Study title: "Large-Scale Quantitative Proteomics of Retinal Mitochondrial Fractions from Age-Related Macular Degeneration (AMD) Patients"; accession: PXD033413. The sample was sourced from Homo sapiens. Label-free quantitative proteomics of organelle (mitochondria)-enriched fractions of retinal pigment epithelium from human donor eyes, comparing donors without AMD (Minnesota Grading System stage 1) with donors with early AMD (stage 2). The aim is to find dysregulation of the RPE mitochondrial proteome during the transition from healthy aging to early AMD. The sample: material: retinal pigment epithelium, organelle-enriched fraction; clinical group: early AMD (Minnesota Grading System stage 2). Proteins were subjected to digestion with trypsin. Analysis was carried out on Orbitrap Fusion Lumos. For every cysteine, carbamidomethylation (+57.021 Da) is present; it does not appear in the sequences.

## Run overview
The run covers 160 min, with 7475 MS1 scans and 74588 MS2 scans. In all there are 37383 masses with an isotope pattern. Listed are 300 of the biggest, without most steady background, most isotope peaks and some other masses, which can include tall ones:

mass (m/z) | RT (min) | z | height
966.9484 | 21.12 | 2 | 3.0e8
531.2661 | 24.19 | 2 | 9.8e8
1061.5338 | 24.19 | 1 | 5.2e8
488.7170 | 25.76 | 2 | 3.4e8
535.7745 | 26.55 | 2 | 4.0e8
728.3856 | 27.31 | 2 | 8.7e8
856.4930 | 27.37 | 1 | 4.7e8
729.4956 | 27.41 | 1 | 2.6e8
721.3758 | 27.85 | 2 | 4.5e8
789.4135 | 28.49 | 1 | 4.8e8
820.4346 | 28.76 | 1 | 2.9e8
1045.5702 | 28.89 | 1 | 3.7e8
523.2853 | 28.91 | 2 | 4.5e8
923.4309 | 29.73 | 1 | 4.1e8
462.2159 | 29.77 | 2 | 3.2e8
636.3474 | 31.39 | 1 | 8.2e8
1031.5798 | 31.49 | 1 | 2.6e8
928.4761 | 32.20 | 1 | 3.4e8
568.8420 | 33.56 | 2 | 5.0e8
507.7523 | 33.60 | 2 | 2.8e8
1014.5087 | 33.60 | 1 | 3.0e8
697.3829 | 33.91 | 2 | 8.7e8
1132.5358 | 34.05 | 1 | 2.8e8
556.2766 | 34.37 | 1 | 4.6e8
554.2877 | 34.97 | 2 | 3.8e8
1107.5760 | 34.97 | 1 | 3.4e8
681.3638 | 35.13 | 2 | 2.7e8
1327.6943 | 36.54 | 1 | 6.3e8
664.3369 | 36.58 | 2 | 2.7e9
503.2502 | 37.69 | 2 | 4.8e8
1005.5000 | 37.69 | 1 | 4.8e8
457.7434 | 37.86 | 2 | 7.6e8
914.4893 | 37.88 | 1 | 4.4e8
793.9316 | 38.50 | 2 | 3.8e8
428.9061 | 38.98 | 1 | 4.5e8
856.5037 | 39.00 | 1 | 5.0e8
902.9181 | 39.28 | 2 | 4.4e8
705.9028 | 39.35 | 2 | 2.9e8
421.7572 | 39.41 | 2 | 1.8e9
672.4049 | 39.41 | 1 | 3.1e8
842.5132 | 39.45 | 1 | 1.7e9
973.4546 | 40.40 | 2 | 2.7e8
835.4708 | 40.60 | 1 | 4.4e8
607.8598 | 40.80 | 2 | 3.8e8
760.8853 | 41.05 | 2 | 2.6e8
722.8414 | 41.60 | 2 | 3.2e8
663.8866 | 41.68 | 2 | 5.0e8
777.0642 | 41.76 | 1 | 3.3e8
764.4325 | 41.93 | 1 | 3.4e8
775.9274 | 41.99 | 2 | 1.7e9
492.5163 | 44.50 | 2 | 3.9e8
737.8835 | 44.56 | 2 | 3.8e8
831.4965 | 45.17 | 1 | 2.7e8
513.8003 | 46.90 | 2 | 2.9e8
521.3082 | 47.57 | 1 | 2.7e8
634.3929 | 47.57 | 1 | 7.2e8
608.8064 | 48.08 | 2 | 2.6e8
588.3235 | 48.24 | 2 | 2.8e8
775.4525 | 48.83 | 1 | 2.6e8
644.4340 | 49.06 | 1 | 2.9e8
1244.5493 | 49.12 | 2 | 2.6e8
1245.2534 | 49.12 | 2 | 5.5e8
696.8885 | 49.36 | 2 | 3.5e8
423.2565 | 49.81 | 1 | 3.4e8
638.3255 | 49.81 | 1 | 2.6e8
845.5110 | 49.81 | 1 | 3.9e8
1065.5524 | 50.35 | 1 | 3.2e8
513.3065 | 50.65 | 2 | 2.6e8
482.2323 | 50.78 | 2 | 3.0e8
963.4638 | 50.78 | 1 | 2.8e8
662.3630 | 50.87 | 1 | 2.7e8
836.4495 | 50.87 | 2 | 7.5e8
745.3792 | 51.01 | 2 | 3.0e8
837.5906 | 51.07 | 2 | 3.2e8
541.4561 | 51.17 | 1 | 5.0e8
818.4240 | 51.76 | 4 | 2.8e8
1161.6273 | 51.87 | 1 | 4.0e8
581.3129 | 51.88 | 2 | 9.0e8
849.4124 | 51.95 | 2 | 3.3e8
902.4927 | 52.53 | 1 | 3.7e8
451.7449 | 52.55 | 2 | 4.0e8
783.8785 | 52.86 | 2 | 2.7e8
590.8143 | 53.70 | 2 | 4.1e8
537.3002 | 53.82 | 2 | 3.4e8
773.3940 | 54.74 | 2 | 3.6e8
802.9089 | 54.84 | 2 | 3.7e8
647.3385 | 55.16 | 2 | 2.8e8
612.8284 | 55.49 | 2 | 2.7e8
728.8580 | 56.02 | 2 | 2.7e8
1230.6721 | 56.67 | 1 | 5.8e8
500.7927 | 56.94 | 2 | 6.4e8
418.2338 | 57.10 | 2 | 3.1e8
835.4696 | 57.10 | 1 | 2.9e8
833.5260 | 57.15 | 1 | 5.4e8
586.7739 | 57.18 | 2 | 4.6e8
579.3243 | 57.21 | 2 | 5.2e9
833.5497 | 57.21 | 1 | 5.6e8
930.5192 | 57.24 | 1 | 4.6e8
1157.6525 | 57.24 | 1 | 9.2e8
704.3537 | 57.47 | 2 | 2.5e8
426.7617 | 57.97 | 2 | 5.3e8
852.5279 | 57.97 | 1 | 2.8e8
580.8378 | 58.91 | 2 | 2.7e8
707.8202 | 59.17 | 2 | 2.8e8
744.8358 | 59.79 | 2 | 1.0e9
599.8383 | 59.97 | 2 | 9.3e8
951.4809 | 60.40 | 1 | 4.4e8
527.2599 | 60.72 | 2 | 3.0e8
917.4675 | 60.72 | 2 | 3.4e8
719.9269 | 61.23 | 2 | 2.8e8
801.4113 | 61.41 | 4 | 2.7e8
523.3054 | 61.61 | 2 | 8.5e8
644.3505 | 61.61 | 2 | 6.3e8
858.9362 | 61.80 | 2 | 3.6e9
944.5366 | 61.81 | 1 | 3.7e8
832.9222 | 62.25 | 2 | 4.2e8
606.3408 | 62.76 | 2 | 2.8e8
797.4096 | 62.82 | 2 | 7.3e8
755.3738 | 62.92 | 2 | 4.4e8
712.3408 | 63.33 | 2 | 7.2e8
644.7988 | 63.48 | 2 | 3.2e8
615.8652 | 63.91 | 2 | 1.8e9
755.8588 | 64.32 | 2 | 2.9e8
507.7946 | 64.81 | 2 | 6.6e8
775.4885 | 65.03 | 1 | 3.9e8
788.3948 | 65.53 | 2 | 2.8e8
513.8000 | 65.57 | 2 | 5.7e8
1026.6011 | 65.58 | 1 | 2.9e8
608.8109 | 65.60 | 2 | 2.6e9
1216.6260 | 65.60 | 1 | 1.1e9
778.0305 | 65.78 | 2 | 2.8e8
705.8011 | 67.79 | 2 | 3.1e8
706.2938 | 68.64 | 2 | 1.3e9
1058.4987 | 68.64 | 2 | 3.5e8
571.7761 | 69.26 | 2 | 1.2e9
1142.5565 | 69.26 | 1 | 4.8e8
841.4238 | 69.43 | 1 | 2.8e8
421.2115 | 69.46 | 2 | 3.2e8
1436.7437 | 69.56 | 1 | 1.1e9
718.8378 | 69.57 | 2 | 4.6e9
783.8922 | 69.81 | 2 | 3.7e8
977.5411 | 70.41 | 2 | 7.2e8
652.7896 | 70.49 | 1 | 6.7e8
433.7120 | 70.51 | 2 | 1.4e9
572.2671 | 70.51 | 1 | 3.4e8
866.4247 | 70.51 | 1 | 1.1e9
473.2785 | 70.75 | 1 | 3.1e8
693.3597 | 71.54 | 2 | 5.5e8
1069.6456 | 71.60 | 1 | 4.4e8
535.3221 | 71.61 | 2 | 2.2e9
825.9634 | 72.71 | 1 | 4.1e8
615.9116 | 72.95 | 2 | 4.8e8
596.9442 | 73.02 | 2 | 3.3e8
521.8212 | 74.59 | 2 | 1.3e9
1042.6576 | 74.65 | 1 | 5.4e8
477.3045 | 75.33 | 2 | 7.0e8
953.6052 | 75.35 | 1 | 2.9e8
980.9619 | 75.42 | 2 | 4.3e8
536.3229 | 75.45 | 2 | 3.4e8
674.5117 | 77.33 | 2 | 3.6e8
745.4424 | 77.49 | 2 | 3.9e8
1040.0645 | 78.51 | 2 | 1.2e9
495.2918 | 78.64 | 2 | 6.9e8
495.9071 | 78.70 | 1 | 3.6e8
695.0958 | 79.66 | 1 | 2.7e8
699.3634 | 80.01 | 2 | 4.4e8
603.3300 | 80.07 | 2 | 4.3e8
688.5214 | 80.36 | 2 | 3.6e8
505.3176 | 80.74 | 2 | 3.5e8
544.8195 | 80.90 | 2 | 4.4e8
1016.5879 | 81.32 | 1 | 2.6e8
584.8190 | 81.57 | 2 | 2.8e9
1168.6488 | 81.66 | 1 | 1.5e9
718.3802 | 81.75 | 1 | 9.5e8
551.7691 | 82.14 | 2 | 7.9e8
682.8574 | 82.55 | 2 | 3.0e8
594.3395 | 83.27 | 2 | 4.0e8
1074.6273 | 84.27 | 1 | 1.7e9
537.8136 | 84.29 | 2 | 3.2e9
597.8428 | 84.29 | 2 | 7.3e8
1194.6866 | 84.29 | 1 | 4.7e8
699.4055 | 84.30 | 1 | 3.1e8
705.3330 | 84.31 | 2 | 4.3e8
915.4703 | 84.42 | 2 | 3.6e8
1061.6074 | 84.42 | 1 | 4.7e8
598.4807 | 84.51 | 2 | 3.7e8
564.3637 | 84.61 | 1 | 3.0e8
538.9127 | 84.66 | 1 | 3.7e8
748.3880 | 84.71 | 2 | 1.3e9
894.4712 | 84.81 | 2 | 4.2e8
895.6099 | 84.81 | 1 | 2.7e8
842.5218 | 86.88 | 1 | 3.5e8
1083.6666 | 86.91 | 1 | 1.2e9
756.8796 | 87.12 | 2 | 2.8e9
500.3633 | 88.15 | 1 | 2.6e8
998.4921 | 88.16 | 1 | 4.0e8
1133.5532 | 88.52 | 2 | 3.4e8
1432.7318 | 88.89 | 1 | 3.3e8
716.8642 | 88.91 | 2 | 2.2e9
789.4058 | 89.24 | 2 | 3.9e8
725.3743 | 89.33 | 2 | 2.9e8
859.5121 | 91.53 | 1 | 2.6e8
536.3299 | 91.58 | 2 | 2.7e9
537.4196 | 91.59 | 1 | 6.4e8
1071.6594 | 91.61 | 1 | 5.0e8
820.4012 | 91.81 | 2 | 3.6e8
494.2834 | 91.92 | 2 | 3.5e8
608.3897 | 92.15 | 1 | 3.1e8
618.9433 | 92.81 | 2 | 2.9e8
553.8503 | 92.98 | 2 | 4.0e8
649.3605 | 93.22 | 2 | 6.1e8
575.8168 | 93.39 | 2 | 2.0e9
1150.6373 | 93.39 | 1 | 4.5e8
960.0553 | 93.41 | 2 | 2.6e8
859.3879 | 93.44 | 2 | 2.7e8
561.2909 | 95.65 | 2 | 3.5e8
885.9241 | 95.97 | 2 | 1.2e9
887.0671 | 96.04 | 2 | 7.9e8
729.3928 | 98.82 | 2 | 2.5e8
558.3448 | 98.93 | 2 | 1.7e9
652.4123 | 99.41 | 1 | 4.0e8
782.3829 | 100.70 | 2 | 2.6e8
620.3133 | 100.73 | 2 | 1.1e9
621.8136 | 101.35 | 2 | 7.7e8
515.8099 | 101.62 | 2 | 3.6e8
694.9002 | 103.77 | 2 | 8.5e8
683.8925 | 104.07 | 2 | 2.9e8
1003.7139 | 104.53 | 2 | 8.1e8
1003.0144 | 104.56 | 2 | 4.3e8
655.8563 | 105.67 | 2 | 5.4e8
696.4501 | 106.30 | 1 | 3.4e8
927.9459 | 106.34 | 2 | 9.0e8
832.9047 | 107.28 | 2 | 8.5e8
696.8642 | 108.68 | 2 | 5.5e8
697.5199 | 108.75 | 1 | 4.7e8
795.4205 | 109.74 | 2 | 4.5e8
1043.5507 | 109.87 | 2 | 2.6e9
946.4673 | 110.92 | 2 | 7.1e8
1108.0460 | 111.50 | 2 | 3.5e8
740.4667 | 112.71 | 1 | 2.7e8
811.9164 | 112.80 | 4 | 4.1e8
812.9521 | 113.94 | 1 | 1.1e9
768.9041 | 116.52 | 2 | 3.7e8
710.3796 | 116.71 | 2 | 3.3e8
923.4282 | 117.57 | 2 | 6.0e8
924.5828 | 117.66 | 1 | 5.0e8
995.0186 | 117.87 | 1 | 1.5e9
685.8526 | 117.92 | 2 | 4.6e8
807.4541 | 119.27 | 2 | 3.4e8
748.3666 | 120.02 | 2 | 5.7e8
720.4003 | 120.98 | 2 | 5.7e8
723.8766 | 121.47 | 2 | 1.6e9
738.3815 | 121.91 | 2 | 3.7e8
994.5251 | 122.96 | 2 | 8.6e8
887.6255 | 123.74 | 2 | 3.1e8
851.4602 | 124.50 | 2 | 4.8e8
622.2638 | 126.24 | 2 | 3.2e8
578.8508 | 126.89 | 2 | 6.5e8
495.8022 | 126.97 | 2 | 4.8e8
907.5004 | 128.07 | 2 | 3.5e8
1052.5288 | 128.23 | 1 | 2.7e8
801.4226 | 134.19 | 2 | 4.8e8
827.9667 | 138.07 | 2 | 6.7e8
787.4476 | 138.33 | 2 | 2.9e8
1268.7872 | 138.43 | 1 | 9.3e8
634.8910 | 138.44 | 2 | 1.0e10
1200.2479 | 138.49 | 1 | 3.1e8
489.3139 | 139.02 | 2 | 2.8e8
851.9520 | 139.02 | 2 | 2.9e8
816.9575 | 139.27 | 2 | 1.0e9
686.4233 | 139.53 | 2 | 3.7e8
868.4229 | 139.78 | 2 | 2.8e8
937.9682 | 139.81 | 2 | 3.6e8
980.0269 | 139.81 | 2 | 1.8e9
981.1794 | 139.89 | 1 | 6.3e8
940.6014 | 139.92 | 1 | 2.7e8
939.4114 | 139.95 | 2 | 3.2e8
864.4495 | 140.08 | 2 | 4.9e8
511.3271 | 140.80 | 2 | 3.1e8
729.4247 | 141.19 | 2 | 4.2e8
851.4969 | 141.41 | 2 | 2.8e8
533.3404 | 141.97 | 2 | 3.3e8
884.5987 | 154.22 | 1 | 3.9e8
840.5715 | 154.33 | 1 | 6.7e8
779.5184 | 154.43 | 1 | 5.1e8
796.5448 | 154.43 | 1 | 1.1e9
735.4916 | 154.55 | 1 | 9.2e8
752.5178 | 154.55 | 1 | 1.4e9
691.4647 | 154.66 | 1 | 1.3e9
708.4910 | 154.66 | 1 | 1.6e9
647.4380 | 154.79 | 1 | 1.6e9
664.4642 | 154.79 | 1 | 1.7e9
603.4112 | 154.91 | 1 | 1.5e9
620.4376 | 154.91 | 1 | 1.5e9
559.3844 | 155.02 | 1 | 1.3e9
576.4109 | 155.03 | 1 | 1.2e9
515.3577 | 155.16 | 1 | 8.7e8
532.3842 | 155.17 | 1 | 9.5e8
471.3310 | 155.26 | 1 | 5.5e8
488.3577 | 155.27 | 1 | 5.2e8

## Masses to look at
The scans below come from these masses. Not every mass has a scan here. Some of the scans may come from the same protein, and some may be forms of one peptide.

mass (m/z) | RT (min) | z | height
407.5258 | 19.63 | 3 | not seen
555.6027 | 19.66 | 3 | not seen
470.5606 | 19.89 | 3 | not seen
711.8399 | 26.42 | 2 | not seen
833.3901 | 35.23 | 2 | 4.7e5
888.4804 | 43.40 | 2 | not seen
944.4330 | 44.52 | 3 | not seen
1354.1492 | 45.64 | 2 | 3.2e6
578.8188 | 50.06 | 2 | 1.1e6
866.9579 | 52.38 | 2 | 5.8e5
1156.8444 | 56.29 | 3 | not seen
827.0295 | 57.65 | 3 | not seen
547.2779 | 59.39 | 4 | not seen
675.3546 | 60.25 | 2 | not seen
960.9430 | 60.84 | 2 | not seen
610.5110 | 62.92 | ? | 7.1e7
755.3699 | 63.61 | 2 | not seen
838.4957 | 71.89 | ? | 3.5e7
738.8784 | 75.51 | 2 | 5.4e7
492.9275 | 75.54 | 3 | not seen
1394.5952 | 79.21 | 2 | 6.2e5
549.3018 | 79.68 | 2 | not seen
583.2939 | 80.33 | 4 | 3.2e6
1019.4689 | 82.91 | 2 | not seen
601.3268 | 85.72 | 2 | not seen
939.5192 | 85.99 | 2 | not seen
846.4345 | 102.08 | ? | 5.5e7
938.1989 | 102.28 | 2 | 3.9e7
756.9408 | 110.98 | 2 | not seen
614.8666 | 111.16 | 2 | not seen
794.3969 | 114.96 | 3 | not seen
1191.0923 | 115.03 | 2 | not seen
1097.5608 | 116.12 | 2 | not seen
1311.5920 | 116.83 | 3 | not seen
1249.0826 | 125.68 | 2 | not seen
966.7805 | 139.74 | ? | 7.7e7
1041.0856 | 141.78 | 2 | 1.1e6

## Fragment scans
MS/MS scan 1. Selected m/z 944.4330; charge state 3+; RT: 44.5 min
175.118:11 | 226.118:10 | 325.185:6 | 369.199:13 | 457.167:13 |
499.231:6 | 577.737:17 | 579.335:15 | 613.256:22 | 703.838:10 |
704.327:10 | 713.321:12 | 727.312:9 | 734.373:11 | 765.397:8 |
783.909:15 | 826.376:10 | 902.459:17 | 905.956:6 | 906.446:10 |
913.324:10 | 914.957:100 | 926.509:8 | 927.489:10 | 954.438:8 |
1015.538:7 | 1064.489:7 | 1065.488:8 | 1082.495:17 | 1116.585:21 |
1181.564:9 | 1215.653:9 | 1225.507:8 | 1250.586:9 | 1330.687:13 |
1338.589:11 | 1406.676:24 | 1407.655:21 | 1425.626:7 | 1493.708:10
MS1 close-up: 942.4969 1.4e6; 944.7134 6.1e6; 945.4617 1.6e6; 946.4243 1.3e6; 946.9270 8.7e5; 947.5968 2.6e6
Peptide call: HCAYEHDIQALSPQVQQVQDDGHR
Estimated probability: 0.99
From: Spectrin beta chain, non-erythrocytic 2 (SPTBN2, O15020)
Marked peaks:
y(1)	175.118
y(3)	369.199
y(6)	727.312
y(7)	826.376
y(8)	954.438
y(9)	1082.495
y(10)	1181.564
y(12)	1406.676
y(12)²⁺	703.838
y(13)	1493.708
b(7)	913.324
b(7)²⁺	457.167
b(9)²⁺	577.737
b(10)	1225.507
b(10)²⁺	613.256
b(11)	1338.589
b(12)	1425.626
y(9)-H2O	1064.489
int PQ	226.118
int PQV	325.185
y(9)-H2O M+1	1065.488

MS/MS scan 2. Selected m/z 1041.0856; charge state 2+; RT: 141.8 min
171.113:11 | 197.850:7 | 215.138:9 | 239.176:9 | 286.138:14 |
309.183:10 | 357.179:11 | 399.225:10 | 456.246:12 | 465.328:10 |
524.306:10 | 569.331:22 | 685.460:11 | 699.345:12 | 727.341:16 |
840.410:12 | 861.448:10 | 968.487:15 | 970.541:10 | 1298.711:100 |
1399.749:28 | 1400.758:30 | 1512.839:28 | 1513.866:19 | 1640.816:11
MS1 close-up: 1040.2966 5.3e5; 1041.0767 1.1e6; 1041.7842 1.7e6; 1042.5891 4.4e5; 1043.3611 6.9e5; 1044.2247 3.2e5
Peptide call: AVLDGLLTPAECGVLLQLAK
Estimated probability: 0.90
From: Prolyl 3-hydroxylase 3 (P3H3, Q8IVL6)
Marked peaks:
y(6)	685.460
y(12)	1298.711
y(13)	1399.749
y(14)	1512.839
b(2)	171.113
b(4)	399.225
b(5)	456.246
b(6)	569.331
int LT	215.138
int LDG	286.138
y(13) M+1	1400.758

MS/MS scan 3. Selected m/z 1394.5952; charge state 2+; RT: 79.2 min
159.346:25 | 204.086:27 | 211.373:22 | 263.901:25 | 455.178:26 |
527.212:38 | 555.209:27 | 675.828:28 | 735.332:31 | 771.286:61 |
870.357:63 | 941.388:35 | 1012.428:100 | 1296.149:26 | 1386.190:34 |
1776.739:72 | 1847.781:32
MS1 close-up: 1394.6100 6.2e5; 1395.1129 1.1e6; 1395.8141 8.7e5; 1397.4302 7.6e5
Peptide call: CWAHSEVAAPCALENEDICQWNK
Estimated probability: 0.90
From: GPI alpha-1,4-mannosyltransferase I, stabilizing subunit (PIGX, Q8TBF5)
Marked peaks:
y(5)	735.332
y(14)	1776.739
y(15)	1847.781
b(4)	555.209
b(6)	771.286
b(7)	870.357
b(8)	941.388
b(9)	1012.428

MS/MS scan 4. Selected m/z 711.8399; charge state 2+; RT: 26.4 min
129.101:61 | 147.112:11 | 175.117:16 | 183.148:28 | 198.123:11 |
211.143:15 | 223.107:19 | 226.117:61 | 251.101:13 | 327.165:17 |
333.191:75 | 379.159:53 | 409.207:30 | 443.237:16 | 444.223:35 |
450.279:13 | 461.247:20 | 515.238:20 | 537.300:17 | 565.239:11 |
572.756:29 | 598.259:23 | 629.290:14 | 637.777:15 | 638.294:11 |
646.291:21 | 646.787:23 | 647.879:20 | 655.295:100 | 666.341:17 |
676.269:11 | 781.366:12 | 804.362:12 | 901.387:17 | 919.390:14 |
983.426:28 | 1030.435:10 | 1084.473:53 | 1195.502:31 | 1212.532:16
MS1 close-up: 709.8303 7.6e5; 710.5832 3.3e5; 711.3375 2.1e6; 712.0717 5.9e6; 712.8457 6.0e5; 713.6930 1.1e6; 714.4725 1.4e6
Peptide call: LPQTSDDEKKDF
Estimated probability: 0.99
From: SRA stem-loop-interacting RNA-binding protein, mitochondrial (SLIRP, Q9GZT3)
Marked peaks:
y(3)	409.207
y(4)	537.300
y(5)	666.341
y(6)	781.366
y(8)	983.426
y(9)	1084.473
y(10)	1212.532
y(11)²⁺	655.295
b(2)	211.143
y(10)-NH3	1195.502
y(10)-NH3²⁺	598.259
y(11)-H2O²⁺	646.291
y(11)-NH3²⁺	646.787
a(2)	183.148
int PQ-CO	198.123
int PQ	226.117
int PQT	327.165

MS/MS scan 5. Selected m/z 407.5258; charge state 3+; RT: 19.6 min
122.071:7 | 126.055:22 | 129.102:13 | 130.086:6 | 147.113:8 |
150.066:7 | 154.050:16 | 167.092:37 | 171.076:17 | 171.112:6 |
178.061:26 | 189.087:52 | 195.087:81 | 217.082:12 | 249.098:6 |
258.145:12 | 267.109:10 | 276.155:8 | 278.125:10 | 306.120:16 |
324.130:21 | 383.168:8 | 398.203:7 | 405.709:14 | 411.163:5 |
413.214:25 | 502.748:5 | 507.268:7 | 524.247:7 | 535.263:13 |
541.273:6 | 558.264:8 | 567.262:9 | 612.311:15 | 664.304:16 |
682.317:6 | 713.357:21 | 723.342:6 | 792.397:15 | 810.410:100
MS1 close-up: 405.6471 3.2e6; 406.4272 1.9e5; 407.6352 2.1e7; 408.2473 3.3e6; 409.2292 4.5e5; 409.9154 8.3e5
Peptide call: SEGHPTAQHEK
Estimated probability: 0.99
From: Very long-chain specific acyl-CoA dehydrogenase, mitochondrial (ACADVL, P49748)
Marked peaks:
y(1)	147.113
y(2)	276.155
y(3)	413.214
y(4)	541.273
y(5)	612.311
y(6)	713.357
y(7)	810.410
y(7)²⁺	405.709
y(9)²⁺	502.748
b(2)	217.082
b(4)	411.163
y(1)-H2O	129.102
y(1)-NH3	130.086
y(2)-H2O	258.145
y(4)-NH3	524.247
y(7)-H2O	792.397
y(10)-H2O²⁺	558.264
a(2)	189.087
a(4)	383.168
int GH-CO	167.092
int GH	195.087
int HE-H2O	249.098
int HE	267.109
int EGH-H2O	306.120
int EGH	324.130
int PTAQ	398.203
int PTAQH	535.263
int PTAQHE	664.304

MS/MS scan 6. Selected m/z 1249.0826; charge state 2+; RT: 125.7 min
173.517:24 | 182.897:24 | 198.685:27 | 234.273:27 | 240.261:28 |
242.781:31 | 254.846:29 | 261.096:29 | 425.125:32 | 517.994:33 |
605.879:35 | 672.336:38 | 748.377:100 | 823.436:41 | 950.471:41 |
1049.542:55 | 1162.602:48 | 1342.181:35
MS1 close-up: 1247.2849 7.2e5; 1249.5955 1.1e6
Peptide call: EMLAGCGAGTCQVIVTTPMEMLK
Estimated probability: 0.60
Runners-up: other (0.40)
From: Mitochondrial glutamate carrier 1 (SLC25A22, Q9H936), if the peptide is right
Marked peaks:
y(6)	748.377
y(8)	950.471
y(9)	1049.542
y(10)	1162.602

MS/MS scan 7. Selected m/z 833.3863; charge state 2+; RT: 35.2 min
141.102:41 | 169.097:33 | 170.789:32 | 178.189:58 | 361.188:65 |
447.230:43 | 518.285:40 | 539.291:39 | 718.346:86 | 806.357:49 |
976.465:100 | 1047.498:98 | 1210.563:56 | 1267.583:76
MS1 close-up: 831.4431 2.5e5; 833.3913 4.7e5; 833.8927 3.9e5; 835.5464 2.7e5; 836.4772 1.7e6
Peptide call: ETPAGYAGLCQAHYK
Estimated probability: 0.99
From: E3 ubiquitin-protein ligase RNF31 (RNF31, Q96EP0)
Marked peaks:
y(3)	447.230
y(6)	806.357
y(8)	976.465
y(9)	1047.498
y(10)	1210.563
y(11)	1267.583
y(13)²⁺	718.346
int PA-CO	141.102
int PA	169.097

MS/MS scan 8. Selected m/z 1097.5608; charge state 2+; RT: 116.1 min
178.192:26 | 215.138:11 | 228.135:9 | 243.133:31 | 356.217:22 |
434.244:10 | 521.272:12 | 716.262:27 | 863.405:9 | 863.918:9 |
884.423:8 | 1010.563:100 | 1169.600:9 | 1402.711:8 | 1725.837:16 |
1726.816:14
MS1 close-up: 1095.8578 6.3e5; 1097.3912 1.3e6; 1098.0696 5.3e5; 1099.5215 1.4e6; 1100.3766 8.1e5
Peptide call: ELLIPCSAQGDPPPVVSWTK
Estimated probability: 0.90
From: Protein turtle homolog A (IGSF9, Q9P2J2)
Marked peaks:
y(3)	434.244
y(4)	521.272
y(9)	1010.563
y(16)	1725.837
y(16)²⁺	863.405
b(2)	243.133
b(3)	356.217
a(2)	215.138

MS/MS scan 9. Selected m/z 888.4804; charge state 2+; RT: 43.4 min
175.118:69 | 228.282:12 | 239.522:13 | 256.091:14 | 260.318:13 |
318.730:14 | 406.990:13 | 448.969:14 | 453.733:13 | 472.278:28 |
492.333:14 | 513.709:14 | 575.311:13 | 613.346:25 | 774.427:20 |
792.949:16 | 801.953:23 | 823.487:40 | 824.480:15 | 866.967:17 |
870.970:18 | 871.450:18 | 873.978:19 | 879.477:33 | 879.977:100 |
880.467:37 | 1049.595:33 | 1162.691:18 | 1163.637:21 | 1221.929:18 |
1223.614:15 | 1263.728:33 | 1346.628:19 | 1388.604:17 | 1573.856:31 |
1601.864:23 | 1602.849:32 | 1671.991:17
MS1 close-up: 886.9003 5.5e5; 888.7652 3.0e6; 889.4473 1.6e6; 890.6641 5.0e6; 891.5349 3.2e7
Peptide call: SSPSHTISRPIPMPIR
Estimated probability: 0.60
Runners-up: other (0.40)
From: Dystrobrevin alpha (DTNA, Q9Y4J8), if the peptide is right
Marked peaks:
y(1)	175.118
y(5)	613.346
y(7)	823.487
b(11)	1163.637
b(15)	1601.864
y(9)-NH3	1049.595
y(10)-NH3	1162.691
y(11)-NH3	1263.728
y(14)-NH3²⁺	792.949
a(15)	1573.856
precursor-H2O²⁺	879.477
precursor-NH3²⁺	879.977

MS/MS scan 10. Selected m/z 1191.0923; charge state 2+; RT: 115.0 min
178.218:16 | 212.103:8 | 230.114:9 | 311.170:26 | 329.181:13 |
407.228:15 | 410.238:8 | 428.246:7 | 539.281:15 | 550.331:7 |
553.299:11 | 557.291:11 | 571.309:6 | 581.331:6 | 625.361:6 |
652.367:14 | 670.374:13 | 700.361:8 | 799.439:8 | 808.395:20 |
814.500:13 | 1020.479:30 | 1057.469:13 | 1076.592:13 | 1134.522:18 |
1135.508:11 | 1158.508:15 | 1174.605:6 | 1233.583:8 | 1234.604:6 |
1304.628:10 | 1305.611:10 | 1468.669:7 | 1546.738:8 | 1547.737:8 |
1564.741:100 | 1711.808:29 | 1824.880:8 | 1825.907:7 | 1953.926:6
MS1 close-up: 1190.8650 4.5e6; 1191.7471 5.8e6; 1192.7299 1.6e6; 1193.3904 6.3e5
Peptide call: GATVVELFPYAVNPDHYTPYK
Estimated probability: 0.99
From: Protein O-linked-mannose beta-1,4-N-acetylglucosaminyltransferase 2 (POMGNT2, Q8NAT1)
Marked peaks:
y(3)	407.228
y(6)	808.395
y(8)	1020.479
y(9)	1134.522
y(10)	1233.583
y(11)	1304.628
y(13)	1564.741
y(14)	1711.808
y(15)	1824.880
y(16)	1953.926
b(3)	230.114
b(4)	329.181
b(5)	428.246
b(6)	557.291
b(7)	670.374
y(13)-H2O	1546.738
b(3)-H2O	212.103
b(4)-H2O	311.170
b(5)-H2O	410.238
b(6)-H2O	539.281
b(7)-H2O	652.367
b(8)-H2O	799.439
y(13)-H2O M+1	1547.737

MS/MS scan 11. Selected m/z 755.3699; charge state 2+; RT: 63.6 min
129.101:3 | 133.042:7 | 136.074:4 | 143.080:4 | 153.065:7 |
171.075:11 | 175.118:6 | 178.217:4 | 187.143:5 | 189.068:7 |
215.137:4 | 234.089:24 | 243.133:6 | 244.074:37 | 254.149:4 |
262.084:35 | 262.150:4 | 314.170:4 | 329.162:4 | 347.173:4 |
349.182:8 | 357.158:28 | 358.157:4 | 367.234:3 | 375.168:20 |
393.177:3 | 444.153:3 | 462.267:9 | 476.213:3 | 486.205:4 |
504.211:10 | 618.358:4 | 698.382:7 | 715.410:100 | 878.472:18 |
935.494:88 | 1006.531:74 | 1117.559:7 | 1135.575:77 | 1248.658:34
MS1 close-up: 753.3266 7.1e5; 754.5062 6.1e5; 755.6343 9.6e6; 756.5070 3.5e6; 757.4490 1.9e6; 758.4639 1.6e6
Peptide call: CTIEAGYPGVLSSR
Estimated probability: 0.99
From: Retinaldehyde-binding protein 1 (RLBP1, P12271)
Marked peaks:
y(1)	175.118
y(2)	262.150
y(3)	349.182
y(4)	462.267
y(6)	618.358
y(7)	715.410
y(8)	878.472
y(9)	935.494
y(10)	1006.531
y(11)	1135.575
y(12)	1248.658
b(2)	262.084
b(3)	375.168
b(4)	504.211
y(7)-NH3	698.382
y(11)-H2O	1117.559
b(2)-H2O	244.074
b(3)-H2O	357.158
b(4)-H2O	486.205
a(1)	133.042
a(2)	234.089
a(3)	347.173
int TI-CO	187.143
int TI	215.137
int IE	243.133
int PGV	254.149
int IEA	314.170
int PGVL	367.234
Y immonium	136.074

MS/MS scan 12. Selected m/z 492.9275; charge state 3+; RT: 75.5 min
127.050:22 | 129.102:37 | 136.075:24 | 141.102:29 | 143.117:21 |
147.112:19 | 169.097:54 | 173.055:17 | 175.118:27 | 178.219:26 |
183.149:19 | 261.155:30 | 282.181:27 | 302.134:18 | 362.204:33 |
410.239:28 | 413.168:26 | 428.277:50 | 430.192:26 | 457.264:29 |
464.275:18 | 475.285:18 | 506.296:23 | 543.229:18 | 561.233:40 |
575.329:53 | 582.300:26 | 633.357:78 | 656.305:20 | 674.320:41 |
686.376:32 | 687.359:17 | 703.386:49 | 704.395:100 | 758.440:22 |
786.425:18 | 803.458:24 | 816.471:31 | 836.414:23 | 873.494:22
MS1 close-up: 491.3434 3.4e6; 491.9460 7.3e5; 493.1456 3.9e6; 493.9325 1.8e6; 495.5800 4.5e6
Peptide call: QSDVMIVAGTLTNK
Estimated probability: 0.99
From: NADH dehydrogenase [ubiquinone] iron-sulfur protein 7, mitochondrial (NDUFS7, O75251)
Marked peaks:
y(1)	147.112
y(2)	261.155
y(3)	362.204
y(4)	475.285
y(6)	633.357
y(7)	704.395
y(8)	803.458
b(4)	430.192
b(5)	561.233
b(6)	674.320
y(1)-H2O	129.102
y(7)-H2O	686.376
y(7)-NH3	687.359
y(8)-NH3	786.425
b(4)-NH3	413.168
b(5)-H2O	543.229
b(6)-H2O	656.305
int SDV	302.134

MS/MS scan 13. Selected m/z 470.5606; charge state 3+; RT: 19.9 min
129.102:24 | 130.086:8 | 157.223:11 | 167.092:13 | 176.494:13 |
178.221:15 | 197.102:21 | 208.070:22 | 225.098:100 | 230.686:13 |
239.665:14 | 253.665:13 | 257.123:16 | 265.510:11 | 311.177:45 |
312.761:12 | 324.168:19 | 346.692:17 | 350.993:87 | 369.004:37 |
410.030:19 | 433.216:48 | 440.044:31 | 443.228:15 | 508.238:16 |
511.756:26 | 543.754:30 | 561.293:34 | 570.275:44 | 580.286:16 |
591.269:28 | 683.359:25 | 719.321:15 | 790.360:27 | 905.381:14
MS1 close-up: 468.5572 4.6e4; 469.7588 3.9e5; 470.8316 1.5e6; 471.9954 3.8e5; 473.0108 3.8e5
Peptide call: SHVAGQM(+15.99)LHGGGSR
Estimated probability: 0.99
From: Carnitine O-acetyltransferase (CRAT, P43155)
Marked peaks:
y(5)	433.216
y(6)	570.275
y(7)	683.359
y(10)²⁺	508.238
y(11)²⁺	543.754
b(2)	225.098
b(3)	324.168
b(6)	580.286
a(2)	197.102
int AGQ	257.123

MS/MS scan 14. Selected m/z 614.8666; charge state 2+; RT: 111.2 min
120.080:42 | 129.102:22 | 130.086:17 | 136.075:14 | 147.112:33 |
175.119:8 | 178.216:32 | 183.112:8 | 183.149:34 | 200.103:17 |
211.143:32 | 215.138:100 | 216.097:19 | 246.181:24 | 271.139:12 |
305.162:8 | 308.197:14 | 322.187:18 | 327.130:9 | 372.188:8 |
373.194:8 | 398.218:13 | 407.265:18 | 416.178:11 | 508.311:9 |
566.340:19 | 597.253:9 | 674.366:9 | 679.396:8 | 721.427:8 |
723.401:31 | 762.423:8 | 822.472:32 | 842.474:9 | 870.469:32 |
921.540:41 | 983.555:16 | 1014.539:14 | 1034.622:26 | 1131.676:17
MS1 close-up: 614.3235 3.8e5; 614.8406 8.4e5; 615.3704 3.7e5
Peptide call: PPLVTTNFLVK
Estimated probability: 0.99
From: Protein transport protein Sec24C (SEC24C, P53992)
Marked peaks:
y(1)	147.112
y(2)	246.181
y(6)	721.427
y(7)	822.472
y(8)	921.540
y(9)	1034.622
y(10)	1131.676
y(10)²⁺	566.340
b(3)	308.197
b(4)	407.265
b(5)	508.311
b(7)	723.401
b(8)	870.469
b(9)	983.555
y(1)-H2O	129.102
y(1)-NH3	130.086
a(8)	842.474
int PL-CO	183.149
int PL	211.143
int TN	216.097
F immonium	120.080

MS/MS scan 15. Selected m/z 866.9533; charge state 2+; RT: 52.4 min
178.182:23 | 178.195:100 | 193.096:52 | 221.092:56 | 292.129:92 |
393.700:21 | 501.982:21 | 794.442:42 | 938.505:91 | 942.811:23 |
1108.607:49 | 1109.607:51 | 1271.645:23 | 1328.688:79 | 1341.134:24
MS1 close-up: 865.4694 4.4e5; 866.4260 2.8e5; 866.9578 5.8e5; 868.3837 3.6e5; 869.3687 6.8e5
Peptide call: GYAIGYGIGSPHAQTIK
Estimated probability: 0.90
From: Neogenin (NEO1, Q92859)
Marked peaks:
y(7)	794.442
y(9)	938.505
y(11)	1108.607
y(13)	1328.688
b(2)	221.092
b(3)	292.129
a(2)	193.096
y(11) M+1	1109.607

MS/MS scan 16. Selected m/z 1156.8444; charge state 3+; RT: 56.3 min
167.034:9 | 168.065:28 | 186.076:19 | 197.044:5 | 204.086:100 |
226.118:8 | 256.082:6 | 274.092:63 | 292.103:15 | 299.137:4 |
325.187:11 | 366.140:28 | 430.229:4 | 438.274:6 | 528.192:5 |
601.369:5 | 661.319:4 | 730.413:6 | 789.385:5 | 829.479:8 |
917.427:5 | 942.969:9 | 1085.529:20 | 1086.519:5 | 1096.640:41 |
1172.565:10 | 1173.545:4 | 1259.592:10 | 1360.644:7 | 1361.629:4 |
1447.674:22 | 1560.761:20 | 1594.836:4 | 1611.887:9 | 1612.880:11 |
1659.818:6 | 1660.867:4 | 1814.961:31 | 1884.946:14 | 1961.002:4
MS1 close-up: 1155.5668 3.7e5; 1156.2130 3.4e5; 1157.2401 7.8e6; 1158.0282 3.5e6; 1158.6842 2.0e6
Peptide call: AN(+1856.66)TTQPGIVEGGQVLK
Estimated probability: 0.90
From: Integrin alpha-V (ITGAV, P06756)
Marked peaks:
y(6)	601.369
y(7)	730.413
y(8)	829.479
y(11)	1096.640
oxonium HexNAc-2H2O	168.065
oxonium HexNAc-H2O	186.076
oxonium HexNAc	204.086
oxonium NeuAc-H2O	274.092
oxonium NeuAc	292.103
oxonium HexHexNAc	366.140
oxonium Hex2HexNAc	528.192
Y0	1611.887
Y1	1814.961
Y1+Fuc	1961.002
int QP	226.118
Y0 M+1	1612.880

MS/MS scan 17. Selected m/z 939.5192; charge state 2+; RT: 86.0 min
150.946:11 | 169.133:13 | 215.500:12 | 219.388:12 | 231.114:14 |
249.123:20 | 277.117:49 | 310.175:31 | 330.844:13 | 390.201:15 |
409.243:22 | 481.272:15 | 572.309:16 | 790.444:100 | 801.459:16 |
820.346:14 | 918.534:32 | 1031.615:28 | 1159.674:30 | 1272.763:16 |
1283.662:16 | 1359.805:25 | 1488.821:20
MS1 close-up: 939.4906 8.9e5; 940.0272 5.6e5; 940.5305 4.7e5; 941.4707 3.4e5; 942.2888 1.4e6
Peptide call: EFIESLQLKPGQVVYK
Estimated probability: 0.99
From: Palmitoyltransferase ZDHHC3 (ZDHHC3, Q9NYG2)
Marked peaks:
y(2)	310.175
y(3)	409.243
y(7)	790.444
y(8)	918.534
y(9)	1031.615
y(10)	1159.674
y(11)	1272.763
y(12)	1359.805
y(13)	1488.821
y(14)²⁺	801.459
b(2)	277.117
b(3)	390.201
a(2)	249.123
int PGQVV	481.272

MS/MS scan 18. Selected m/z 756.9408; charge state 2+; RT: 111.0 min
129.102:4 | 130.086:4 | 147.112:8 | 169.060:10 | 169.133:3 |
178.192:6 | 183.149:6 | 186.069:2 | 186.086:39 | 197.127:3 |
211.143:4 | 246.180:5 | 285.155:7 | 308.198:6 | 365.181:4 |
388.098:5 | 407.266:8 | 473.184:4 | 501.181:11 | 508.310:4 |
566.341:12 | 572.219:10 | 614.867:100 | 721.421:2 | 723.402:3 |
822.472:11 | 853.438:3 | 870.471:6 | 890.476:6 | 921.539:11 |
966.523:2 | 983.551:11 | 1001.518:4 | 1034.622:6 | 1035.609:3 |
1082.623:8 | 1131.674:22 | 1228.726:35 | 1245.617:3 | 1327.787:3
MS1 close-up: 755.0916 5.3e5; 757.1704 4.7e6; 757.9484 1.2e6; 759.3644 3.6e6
Relative to scan 14, this peptide measures about 284.15 Da heavier. Recurring here: that scan's y(1), y(2), y(6), y(7), y(8), y(9), y(10) and y(10)²⁺.
Peptide call: GQVPPLVTTNFLVK
Estimated probability: 0.99
From: Protein transport protein Sec24C (SEC24C, P53992)
Marked peaks:
y(1)	147.112
y(2)	246.180
y(6)	721.421
y(7)	822.472
y(8)	921.539
y(9)	1034.622
y(10)	1131.674
y(10)²⁺	566.341
y(11)	1228.726
y(11)²⁺	614.867
y(12)	1327.787
b(2)	186.086
b(3)	285.155
y(1)-H2O	129.102
y(1)-NH3	130.086
b(2)-NH3	169.060
b(4)-NH3	365.181
int VP-CO	169.133
int PL-CO	183.149
int VP	197.127
int PL	211.143
int PPL	308.198
int VPPL	407.266
int PPLVT	508.310

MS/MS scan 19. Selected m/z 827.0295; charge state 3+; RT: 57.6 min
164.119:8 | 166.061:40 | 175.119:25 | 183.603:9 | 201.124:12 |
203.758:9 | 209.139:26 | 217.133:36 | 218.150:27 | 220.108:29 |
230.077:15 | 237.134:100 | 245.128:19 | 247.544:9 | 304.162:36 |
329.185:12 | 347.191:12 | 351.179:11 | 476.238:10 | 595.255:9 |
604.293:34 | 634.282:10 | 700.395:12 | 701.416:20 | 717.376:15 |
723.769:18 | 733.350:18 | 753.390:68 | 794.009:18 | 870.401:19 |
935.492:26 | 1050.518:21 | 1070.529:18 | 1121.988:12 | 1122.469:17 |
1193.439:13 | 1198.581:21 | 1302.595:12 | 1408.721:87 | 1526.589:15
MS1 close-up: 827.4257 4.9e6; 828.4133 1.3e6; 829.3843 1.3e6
Peptide call: VHNDAQSFDYDHDAFLGAEEAK
Estimated probability: 0.90
From: Calumenin (CALU, O43852)
Marked peaks:
y(2)	218.150
y(3)	347.191
y(4)	476.238
y(6)	604.293
y(7)	717.376
y(9)	935.492
y(10)	1050.518
y(12)	1302.595
y(20)²⁺	1121.988
y(21)³⁺	794.009
b(2)	237.134
b(3)	351.179
y(2)-NH3	201.124
y(3)-H2O	329.185
b(13)-H2O	1526.589
b(20)-H2O²⁺	1122.469
a(2)	209.139

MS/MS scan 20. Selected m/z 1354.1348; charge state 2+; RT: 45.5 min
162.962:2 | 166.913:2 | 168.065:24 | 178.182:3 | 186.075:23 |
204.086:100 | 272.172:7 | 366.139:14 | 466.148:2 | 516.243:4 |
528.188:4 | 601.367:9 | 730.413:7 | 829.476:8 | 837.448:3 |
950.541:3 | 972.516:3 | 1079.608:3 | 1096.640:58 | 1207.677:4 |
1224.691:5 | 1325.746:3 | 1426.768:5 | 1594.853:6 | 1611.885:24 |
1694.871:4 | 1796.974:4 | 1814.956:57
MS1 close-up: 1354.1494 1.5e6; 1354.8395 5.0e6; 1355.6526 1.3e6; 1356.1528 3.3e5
Peptide call: AN(+1095.40)TTQPGIVEGGQVLK
Estimated probability: 0.90
From: Integrin alpha-V (ITGAV, P06756)
Marked peaks:
y(6)	601.367
y(7)	730.413
y(8)	829.476
y(11)	1096.640
y(12)	1224.691
y(13)	1325.746
y(14)	1426.768
b(5)	516.243
y(11)-NH3	1079.608
y(12)-NH3	1207.677
oxonium HexNAc-2H2O	168.065
oxonium HexNAc-H2O	186.075
oxonium HexNAc	204.086
oxonium HexHexNAc	366.139
oxonium Hex2HexNAc	528.188
Y0	1611.885
Y1	1814.956

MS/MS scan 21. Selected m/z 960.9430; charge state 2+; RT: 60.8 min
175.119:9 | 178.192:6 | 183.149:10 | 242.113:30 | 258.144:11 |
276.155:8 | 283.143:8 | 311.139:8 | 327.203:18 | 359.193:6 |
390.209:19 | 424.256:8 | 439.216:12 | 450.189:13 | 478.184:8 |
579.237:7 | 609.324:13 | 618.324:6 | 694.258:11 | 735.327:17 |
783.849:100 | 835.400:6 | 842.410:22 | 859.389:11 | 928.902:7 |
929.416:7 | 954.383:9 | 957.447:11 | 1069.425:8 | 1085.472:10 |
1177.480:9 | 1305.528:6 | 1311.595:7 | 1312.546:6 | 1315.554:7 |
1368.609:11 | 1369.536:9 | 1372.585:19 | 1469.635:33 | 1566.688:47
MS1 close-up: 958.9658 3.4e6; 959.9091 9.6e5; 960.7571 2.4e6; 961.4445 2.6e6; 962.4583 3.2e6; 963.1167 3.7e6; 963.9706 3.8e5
Peptide call: SGPLPPGGWDDSHLDSAGR
Estimated probability: 0.99
From: Acetyl-coenzyme A transporter 1 (SLC33A1, O00400)
Marked peaks:
y(1)	175.119
y(4)	390.209
y(6)	618.324
y(8)	842.410
y(12)	1315.554
y(13)	1372.585
y(14)	1469.635
y(14)²⁺	735.327
y(15)	1566.688
y(15)²⁺	783.849
b(3)	242.113

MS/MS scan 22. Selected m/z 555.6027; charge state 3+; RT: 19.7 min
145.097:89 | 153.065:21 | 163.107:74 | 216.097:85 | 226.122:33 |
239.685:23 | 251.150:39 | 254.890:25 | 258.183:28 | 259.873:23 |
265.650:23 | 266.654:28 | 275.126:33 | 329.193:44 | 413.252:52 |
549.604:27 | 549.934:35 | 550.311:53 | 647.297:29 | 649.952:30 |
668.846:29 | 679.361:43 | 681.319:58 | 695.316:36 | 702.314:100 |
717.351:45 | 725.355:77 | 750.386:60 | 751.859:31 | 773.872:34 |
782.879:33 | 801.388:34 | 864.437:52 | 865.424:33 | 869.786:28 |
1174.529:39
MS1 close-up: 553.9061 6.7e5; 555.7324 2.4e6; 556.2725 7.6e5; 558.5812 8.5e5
Peptide call: no peptide assigned

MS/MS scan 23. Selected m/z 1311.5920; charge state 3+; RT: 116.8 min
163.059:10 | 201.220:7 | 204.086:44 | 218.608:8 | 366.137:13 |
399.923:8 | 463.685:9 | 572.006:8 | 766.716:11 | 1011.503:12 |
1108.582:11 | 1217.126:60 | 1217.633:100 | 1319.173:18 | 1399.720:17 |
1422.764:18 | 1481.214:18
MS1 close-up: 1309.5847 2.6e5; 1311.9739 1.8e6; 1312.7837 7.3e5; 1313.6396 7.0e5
Peptide call: none found

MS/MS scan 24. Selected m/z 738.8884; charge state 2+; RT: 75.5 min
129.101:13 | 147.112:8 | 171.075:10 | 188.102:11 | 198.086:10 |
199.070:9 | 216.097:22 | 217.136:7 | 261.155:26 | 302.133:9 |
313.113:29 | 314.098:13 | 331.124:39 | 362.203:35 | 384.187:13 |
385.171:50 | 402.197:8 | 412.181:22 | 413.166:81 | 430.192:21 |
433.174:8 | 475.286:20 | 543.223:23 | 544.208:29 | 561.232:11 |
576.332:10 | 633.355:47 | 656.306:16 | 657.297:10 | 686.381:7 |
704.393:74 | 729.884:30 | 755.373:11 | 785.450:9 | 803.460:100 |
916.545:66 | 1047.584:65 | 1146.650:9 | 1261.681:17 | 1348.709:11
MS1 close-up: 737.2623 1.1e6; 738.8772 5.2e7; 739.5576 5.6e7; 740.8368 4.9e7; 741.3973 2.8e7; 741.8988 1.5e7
The same neutral mass as scan 12, in a different charge state and at about the same time. The peaks in common include that scan's b(5), y(1), y(2), y(3), y(4), y(6), y(7) and y(8).
Peptide call: QSDVMIVAGTLTNK
Estimated probability: 0.99
From: NADH dehydrogenase [ubiquinone] iron-sulfur protein 7, mitochondrial (NDUFS7, O75251)
Marked peaks:
y(1)	147.112
y(2)	261.155
y(3)	362.203
y(4)	475.286
y(5)	576.332
y(6)	633.355
y(7)	704.393
y(8)	803.460
y(9)	916.545
y(10)	1047.584
y(11)	1146.650
y(12)	1261.681
y(13)	1348.709
b(2)	216.097
b(3)	331.124
b(4)	430.192
b(5)	561.232
y(1)-H2O	129.101
y(7)-H2O	686.381
y(8)-H2O	785.450
b(2)-H2O	198.086
b(2)-NH3	199.070
b(3)-H2O	313.113
b(3)-NH3	314.098
b(4)-H2O	412.181
b(4)-NH3	413.166
b(5)-H2O	543.223
b(5)-NH3	544.208
b(6)-H2O	656.306
b(7)-H2O	755.373
a(2)	188.102
a(4)	402.197
precursor-H2O²⁺	729.884
int SDV	302.133
int SDVM	433.174

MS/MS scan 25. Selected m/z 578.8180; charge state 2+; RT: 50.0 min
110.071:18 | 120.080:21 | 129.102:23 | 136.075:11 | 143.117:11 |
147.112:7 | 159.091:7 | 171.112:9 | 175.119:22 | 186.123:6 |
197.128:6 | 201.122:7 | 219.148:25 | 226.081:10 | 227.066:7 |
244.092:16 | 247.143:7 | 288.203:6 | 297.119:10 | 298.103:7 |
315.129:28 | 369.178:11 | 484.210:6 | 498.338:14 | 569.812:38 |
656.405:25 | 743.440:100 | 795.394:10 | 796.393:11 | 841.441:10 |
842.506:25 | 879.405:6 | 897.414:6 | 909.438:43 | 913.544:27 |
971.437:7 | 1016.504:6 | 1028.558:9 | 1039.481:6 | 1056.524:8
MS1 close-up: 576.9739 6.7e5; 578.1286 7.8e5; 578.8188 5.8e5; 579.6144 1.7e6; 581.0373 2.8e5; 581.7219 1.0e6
Peptide call: QDAVSGTPLLR
Estimated probability: 0.99
From: Piezo-type mechanosensitive ion channel component 1 (PIEZO1, Q92508)
Marked peaks:
y(1)	175.119
y(2)	288.203
y(4)	498.338
y(6)	656.405
y(7)	743.440
y(8)	842.506
y(9)	913.544
b(2)	244.092
b(3)	315.129
b(2)-H2O	226.081
b(2)-NH3	227.066
b(3)-H2O	297.119
b(3)-NH3	298.103
precursor-H2O²⁺	569.812
int AV-CO	143.117
int AV	171.112

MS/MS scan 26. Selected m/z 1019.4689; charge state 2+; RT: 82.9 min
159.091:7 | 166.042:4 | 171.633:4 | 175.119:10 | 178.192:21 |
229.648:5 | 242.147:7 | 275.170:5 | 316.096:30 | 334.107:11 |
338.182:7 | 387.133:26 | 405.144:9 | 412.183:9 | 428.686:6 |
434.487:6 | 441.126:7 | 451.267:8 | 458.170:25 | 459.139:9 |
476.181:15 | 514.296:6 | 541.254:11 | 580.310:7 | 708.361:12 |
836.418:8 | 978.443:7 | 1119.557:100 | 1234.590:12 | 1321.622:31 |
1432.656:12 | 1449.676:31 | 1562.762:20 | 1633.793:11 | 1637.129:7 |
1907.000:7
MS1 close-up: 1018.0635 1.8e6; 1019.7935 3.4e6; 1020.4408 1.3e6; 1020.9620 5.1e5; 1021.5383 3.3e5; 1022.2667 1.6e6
Peptide call: EGM(+15.99)AALQSDPWQQELYR
Estimated probability: 0.99
From: Very long-chain specific acyl-CoA dehydrogenase, mitochondrial (ACADVL, P49748)
Marked peaks:
y(1)	175.119
y(2)	338.182
y(3)	451.267
y(4)	580.310
y(5)	708.361
y(8)	1119.557
y(9)	1234.590
y(10)	1321.622
y(11)	1449.676
y(12)	1562.762
y(13)	1633.793
b(3)	334.107
b(4)	405.144
b(5)	476.181
y(11)-NH3	1432.656
b(3)-H2O	316.096
b(4)-H2O	387.133
b(5)-CH4SO	412.183
b(5)-H2O	458.170
W immonium	159.091

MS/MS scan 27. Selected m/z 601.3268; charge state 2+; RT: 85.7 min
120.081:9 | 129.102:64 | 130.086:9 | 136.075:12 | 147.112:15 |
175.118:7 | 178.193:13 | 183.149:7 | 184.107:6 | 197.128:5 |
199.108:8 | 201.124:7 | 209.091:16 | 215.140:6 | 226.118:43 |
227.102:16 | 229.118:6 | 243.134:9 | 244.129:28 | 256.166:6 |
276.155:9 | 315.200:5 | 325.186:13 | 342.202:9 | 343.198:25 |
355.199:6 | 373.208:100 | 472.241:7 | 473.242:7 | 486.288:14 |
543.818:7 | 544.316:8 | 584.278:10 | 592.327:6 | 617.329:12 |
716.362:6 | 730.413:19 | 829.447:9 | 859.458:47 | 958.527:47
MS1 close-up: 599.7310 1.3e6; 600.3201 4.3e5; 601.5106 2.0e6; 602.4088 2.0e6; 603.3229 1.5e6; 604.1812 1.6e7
Peptide call: DKVELMLPEK
Estimated probability: 0.99
From: Mitochondrial pyruvate carrier 2 (MPC2, O95563)
Marked peaks:
y(1)	147.112
y(2)	276.155
y(3)	373.208
y(4)	486.288
y(5)	617.329
y(6)	730.413
y(7)	859.458
y(8)	958.527
y(9)²⁺	543.818
b(2)	244.129
b(3)	343.198
b(4)	472.241
b(6)	716.362
b(7)	829.447
y(1)-H2O	129.102
y(1)-NH3	130.086
y(3)-H2O	355.199
b(2)-H2O	226.118
b(2)-NH3	227.102
b(3)-H2O	325.186
a(3)	315.200
precursor-H2O²⁺	592.327
int VE-CO	201.124
int EL-CO	215.140
int VE	229.118
int EL	243.134
int VEL	342.202
int VELM	473.242
y(9)²⁺ M+1	544.316

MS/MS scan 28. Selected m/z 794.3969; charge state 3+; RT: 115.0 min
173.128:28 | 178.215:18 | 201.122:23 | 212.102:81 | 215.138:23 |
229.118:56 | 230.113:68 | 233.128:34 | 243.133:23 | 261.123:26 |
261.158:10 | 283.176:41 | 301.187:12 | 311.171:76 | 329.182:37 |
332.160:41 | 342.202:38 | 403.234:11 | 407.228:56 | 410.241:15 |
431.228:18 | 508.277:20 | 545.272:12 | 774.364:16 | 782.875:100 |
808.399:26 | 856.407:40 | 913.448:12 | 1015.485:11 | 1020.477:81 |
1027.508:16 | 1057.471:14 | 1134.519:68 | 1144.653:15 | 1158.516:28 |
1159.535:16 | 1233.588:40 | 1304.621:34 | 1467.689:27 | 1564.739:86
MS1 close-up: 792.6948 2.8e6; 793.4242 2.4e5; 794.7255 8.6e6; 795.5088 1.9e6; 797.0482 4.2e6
The same neutral mass as scan 10, at another charge and at about the same time. Shared peaks include scan 10's b(4), y(3), y(6), y(8), y(9), y(10), y(11) and y(13).
Peptide call: GATVVELFPYAVNPDHYTPYK
Estimated probability: 0.99
From: Protein O-linked-mannose beta-1,4-N-acetylglucosaminyltransferase 2 (POMGNT2, Q8NAT1)
Marked peaks:
y(3)	407.228
y(4)	508.277
y(6)	808.399
y(8)	1020.477
y(9)	1134.519
y(10)	1233.588
y(11)	1304.621
y(12)	1467.689
y(13)	1564.739
y(13)²⁺	782.875
y(14)²⁺	856.407
b(3)	230.113
b(4)	329.182
y(13)-NH3²⁺	774.364
b(3)-H2O	212.102
b(4)-H2O	311.171
b(5)-H2O	410.241
b(19)-H2O²⁺	1027.508
a(4)	301.187
int TV-CO	173.128
int TV	201.122
int EL-CO	215.138
int VE	229.118
int PY-CO	233.128
int EL	243.133
int PY	261.123
int LF	261.158
int PYA	332.160
int VEL	342.202
int PYAV	431.228
int PYAVN	545.272

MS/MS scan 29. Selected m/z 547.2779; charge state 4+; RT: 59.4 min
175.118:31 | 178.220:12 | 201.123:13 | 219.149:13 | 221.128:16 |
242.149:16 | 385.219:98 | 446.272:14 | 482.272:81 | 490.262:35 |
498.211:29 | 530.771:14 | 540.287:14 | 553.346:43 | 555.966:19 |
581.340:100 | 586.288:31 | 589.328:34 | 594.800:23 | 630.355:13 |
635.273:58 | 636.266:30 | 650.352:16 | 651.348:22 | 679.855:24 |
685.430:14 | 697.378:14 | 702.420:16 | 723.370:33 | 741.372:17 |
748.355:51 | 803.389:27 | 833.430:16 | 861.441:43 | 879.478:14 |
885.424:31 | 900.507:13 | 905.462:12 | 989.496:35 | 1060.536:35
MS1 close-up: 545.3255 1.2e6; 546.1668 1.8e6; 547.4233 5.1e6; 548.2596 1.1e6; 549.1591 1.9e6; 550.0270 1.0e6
Peptide call: RVEPVCSGLQAQILHCYR
Estimated probability: 0.99
From: MICOS complex subunit MIC25 (CHCHD6, Q9BRQ6)
Marked peaks:
y(1)	175.118
y(3)	498.211
y(4)	635.273
y(5)	748.355
y(6)	861.441
y(7)	989.496
y(8)	1060.536
y(8)²⁺	530.771
y(9)²⁺	594.800
y(10)²⁺	651.348
y(11)²⁺	679.855
y(12)²⁺	723.370
y(13)²⁺	803.389
b(3)	385.219
b(4)	482.272
b(5)	581.340
b(6)	741.372
b(8)	885.424
y(9)-NH3²⁺	586.288
a(5)	553.346
int LQ	242.149

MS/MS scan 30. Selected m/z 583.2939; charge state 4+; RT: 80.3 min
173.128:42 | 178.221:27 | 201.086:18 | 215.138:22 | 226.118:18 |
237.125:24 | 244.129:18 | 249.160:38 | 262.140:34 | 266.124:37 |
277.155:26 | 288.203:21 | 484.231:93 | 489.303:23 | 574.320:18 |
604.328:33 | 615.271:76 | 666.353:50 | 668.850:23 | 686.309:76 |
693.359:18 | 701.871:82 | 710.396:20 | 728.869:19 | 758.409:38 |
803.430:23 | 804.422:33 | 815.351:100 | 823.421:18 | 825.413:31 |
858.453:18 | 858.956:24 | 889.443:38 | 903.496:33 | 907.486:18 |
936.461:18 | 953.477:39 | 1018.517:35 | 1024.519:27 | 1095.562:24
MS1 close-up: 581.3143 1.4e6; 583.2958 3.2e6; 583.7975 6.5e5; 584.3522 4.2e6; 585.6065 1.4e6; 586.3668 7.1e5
Peptide call: HQAFMAELAANKDWLDKVDK
Estimated probability: 0.99
From: Spectrin beta chain, non-erythrocytic 2 (SPTBN2, O15020)
Marked peaks:
y(2)	262.140
y(4)	489.303
y(5)	604.328
y(7)	903.496
y(8)	1018.517
y(11)²⁺	666.353
y(12)²⁺	701.871
y(13)²⁺	758.409
y(15)²⁺	858.453
b(2)	266.124
b(4)	484.231
b(5)	615.271
b(6)	686.309
b(7)	815.351
y(2)-H2O	244.129
y(12)-NH3²⁺	693.359
y(18)-NH3²⁺	1024.519
int AE	201.086
y(15)²⁺ M+1	858.956

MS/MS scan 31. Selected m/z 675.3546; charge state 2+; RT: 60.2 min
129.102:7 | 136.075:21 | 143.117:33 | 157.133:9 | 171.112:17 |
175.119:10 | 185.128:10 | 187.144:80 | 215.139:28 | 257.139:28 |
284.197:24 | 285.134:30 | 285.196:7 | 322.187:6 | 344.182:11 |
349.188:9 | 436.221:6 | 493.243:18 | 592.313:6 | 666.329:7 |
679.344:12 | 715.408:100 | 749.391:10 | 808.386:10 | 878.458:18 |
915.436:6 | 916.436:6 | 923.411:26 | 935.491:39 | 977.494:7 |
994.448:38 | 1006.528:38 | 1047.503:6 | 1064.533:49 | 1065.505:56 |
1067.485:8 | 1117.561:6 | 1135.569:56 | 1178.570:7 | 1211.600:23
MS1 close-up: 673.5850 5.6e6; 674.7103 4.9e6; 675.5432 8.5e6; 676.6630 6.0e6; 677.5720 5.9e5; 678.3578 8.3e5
Compared with scan 11, the neutral mass is about 160.03 Da lighter. The peaks in common include scan 11's y(1), y(7), y(9), y(10) and y(11). Shifted by that mass: scan 11's b(3) to 215.139 (b(2) here), b(4) to 344.182 (b(3) here).
Peptide call: TIEAGYPGVLSSR
Estimated probability: 0.99
From: Retinaldehyde-binding protein 1 (RLBP1, P12271)
Marked peaks:
y(1)	175.119
y(7)	715.408
y(9)	935.491
y(10)	1006.528
y(11)	1135.569
b(2)	215.139
b(3)	344.182
y(11)-H2O	1117.561
a(2)	187.144
Y immonium	136.075

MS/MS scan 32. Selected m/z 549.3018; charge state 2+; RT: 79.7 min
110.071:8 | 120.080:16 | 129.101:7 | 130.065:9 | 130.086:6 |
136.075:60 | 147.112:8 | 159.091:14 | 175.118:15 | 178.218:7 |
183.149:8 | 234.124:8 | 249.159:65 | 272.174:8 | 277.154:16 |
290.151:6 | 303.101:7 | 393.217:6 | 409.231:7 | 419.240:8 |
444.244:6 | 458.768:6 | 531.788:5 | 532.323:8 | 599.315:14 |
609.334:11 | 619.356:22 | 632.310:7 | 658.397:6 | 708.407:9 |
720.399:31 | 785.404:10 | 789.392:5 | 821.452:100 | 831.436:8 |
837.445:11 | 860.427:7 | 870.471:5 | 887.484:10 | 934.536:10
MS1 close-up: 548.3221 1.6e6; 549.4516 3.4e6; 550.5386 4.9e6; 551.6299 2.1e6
Peptide call: YLTTSLFPR
Estimated probability: 0.99
From: Vacuolar fusion protein CCZ1 homolog (CCZ1, P86791)
Marked peaks:
y(1)	175.118
y(2)	272.174
y(3)	419.240
y(4)	532.323
y(5)	619.356
y(6)	720.399
y(7)	821.452
y(8)	934.536
b(2)	277.154
y(8)-H2O²⁺	458.768
a(2)	249.159
F immonium	120.080
Y immonium	136.075

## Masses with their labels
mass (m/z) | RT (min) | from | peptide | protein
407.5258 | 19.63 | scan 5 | SEGHPTAQHEK | ACADVL
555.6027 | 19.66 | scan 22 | unknown | -
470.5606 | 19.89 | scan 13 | SHVAGQM(+15.99)LHGGGSR | CRAT
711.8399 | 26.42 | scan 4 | LPQTSDDEKKDF | SLIRP
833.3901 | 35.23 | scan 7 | ETPAGYAGLCQAHYK | RNF31
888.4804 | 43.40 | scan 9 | SSPSHTISRPIPMPIR (uncertain) | DTNA, if the peptide is right
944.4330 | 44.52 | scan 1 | HCAYEHDIQALSPQVQQVQDDGHR | SPTBN2
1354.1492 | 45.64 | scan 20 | AN(+1095.40)TTQPGIVEGGQVLK | ITGAV
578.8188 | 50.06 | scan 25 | QDAVSGTPLLR | PIEZO1
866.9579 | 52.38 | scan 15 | GYAIGYGIGSPHAQTIK | NEO1
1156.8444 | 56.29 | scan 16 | AN(+1856.66)TTQPGIVEGGQVLK | ITGAV
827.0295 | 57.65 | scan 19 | VHNDAQSFDYDHDAFLGAEEAK | CALU
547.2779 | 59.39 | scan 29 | RVEPVCSGLQAQILHCYR | CHCHD6
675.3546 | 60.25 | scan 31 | TIEAGYPGVLSSR | RLBP1
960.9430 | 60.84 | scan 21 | SGPLPPGGWDDSHLDSAGR | SLC33A1
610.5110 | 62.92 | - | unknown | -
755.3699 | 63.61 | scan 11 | CTIEAGYPGVLSSR | RLBP1
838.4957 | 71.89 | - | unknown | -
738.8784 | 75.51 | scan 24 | QSDVMIVAGTLTNK | NDUFS7
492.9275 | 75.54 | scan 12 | QSDVMIVAGTLTNK | NDUFS7
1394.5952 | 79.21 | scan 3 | CWAHSEVAAPCALENEDICQWNK | PIGX
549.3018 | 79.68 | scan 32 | YLTTSLFPR | CCZ1
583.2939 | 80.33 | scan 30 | HQAFMAELAANKDWLDKVDK | SPTBN2
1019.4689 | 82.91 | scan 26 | EGM(+15.99)AALQSDPWQQELYR | ACADVL
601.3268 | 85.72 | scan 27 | DKVELMLPEK | MPC2
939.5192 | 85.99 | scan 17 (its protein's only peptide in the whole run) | EFIESLQLKPGQVVYK | ZDHHC3 (rests on one peptide)
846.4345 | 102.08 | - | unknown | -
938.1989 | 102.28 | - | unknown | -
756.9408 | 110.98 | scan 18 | GQVPPLVTTNFLVK | SEC24C
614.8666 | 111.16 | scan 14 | PPLVTTNFLVK | SEC24C
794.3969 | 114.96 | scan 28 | GATVVELFPYAVNPDHYTPYK | POMGNT2
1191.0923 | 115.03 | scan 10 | GATVVELFPYAVNPDHYTPYK | POMGNT2
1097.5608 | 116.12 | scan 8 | ELLIPCSAQGDPPPVVSWTK | IGSF9
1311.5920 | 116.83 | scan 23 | unknown | -
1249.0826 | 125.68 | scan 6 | EMLAGCGAGTCQVIVTTPMEMLK (uncertain) | SLC25A22, if the peptide is right
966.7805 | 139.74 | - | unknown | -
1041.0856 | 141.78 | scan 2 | AVLDGLLTPAECGVLLQLAK | P3H3

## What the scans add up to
- Scans 1 and 30: 2 peptides of Spectrin beta chain, non-erythrocytic 2 (SPTBN2, O15020). These scans cover residues 1319-1338 and 1842-1865 of its 2390 residues.
- Scans 5 and 26: 2 peptides of Very long-chain specific acyl-CoA dehydrogenase, mitochondrial (ACADVL, P49748). These scans cover residues 590-600 and 616-632 of its 655 residues.
- Scans 11 and 31: 2 peptides of Retinaldehyde-binding protein 1 (RLBP1, P12271). These scans cover residues 138-151 of its 317 residues.
- Scans 14 and 18: 2 peptides of Protein transport protein Sec24C (SEC24C, P53992). These scans cover residues 351-364 of its 1094 residues.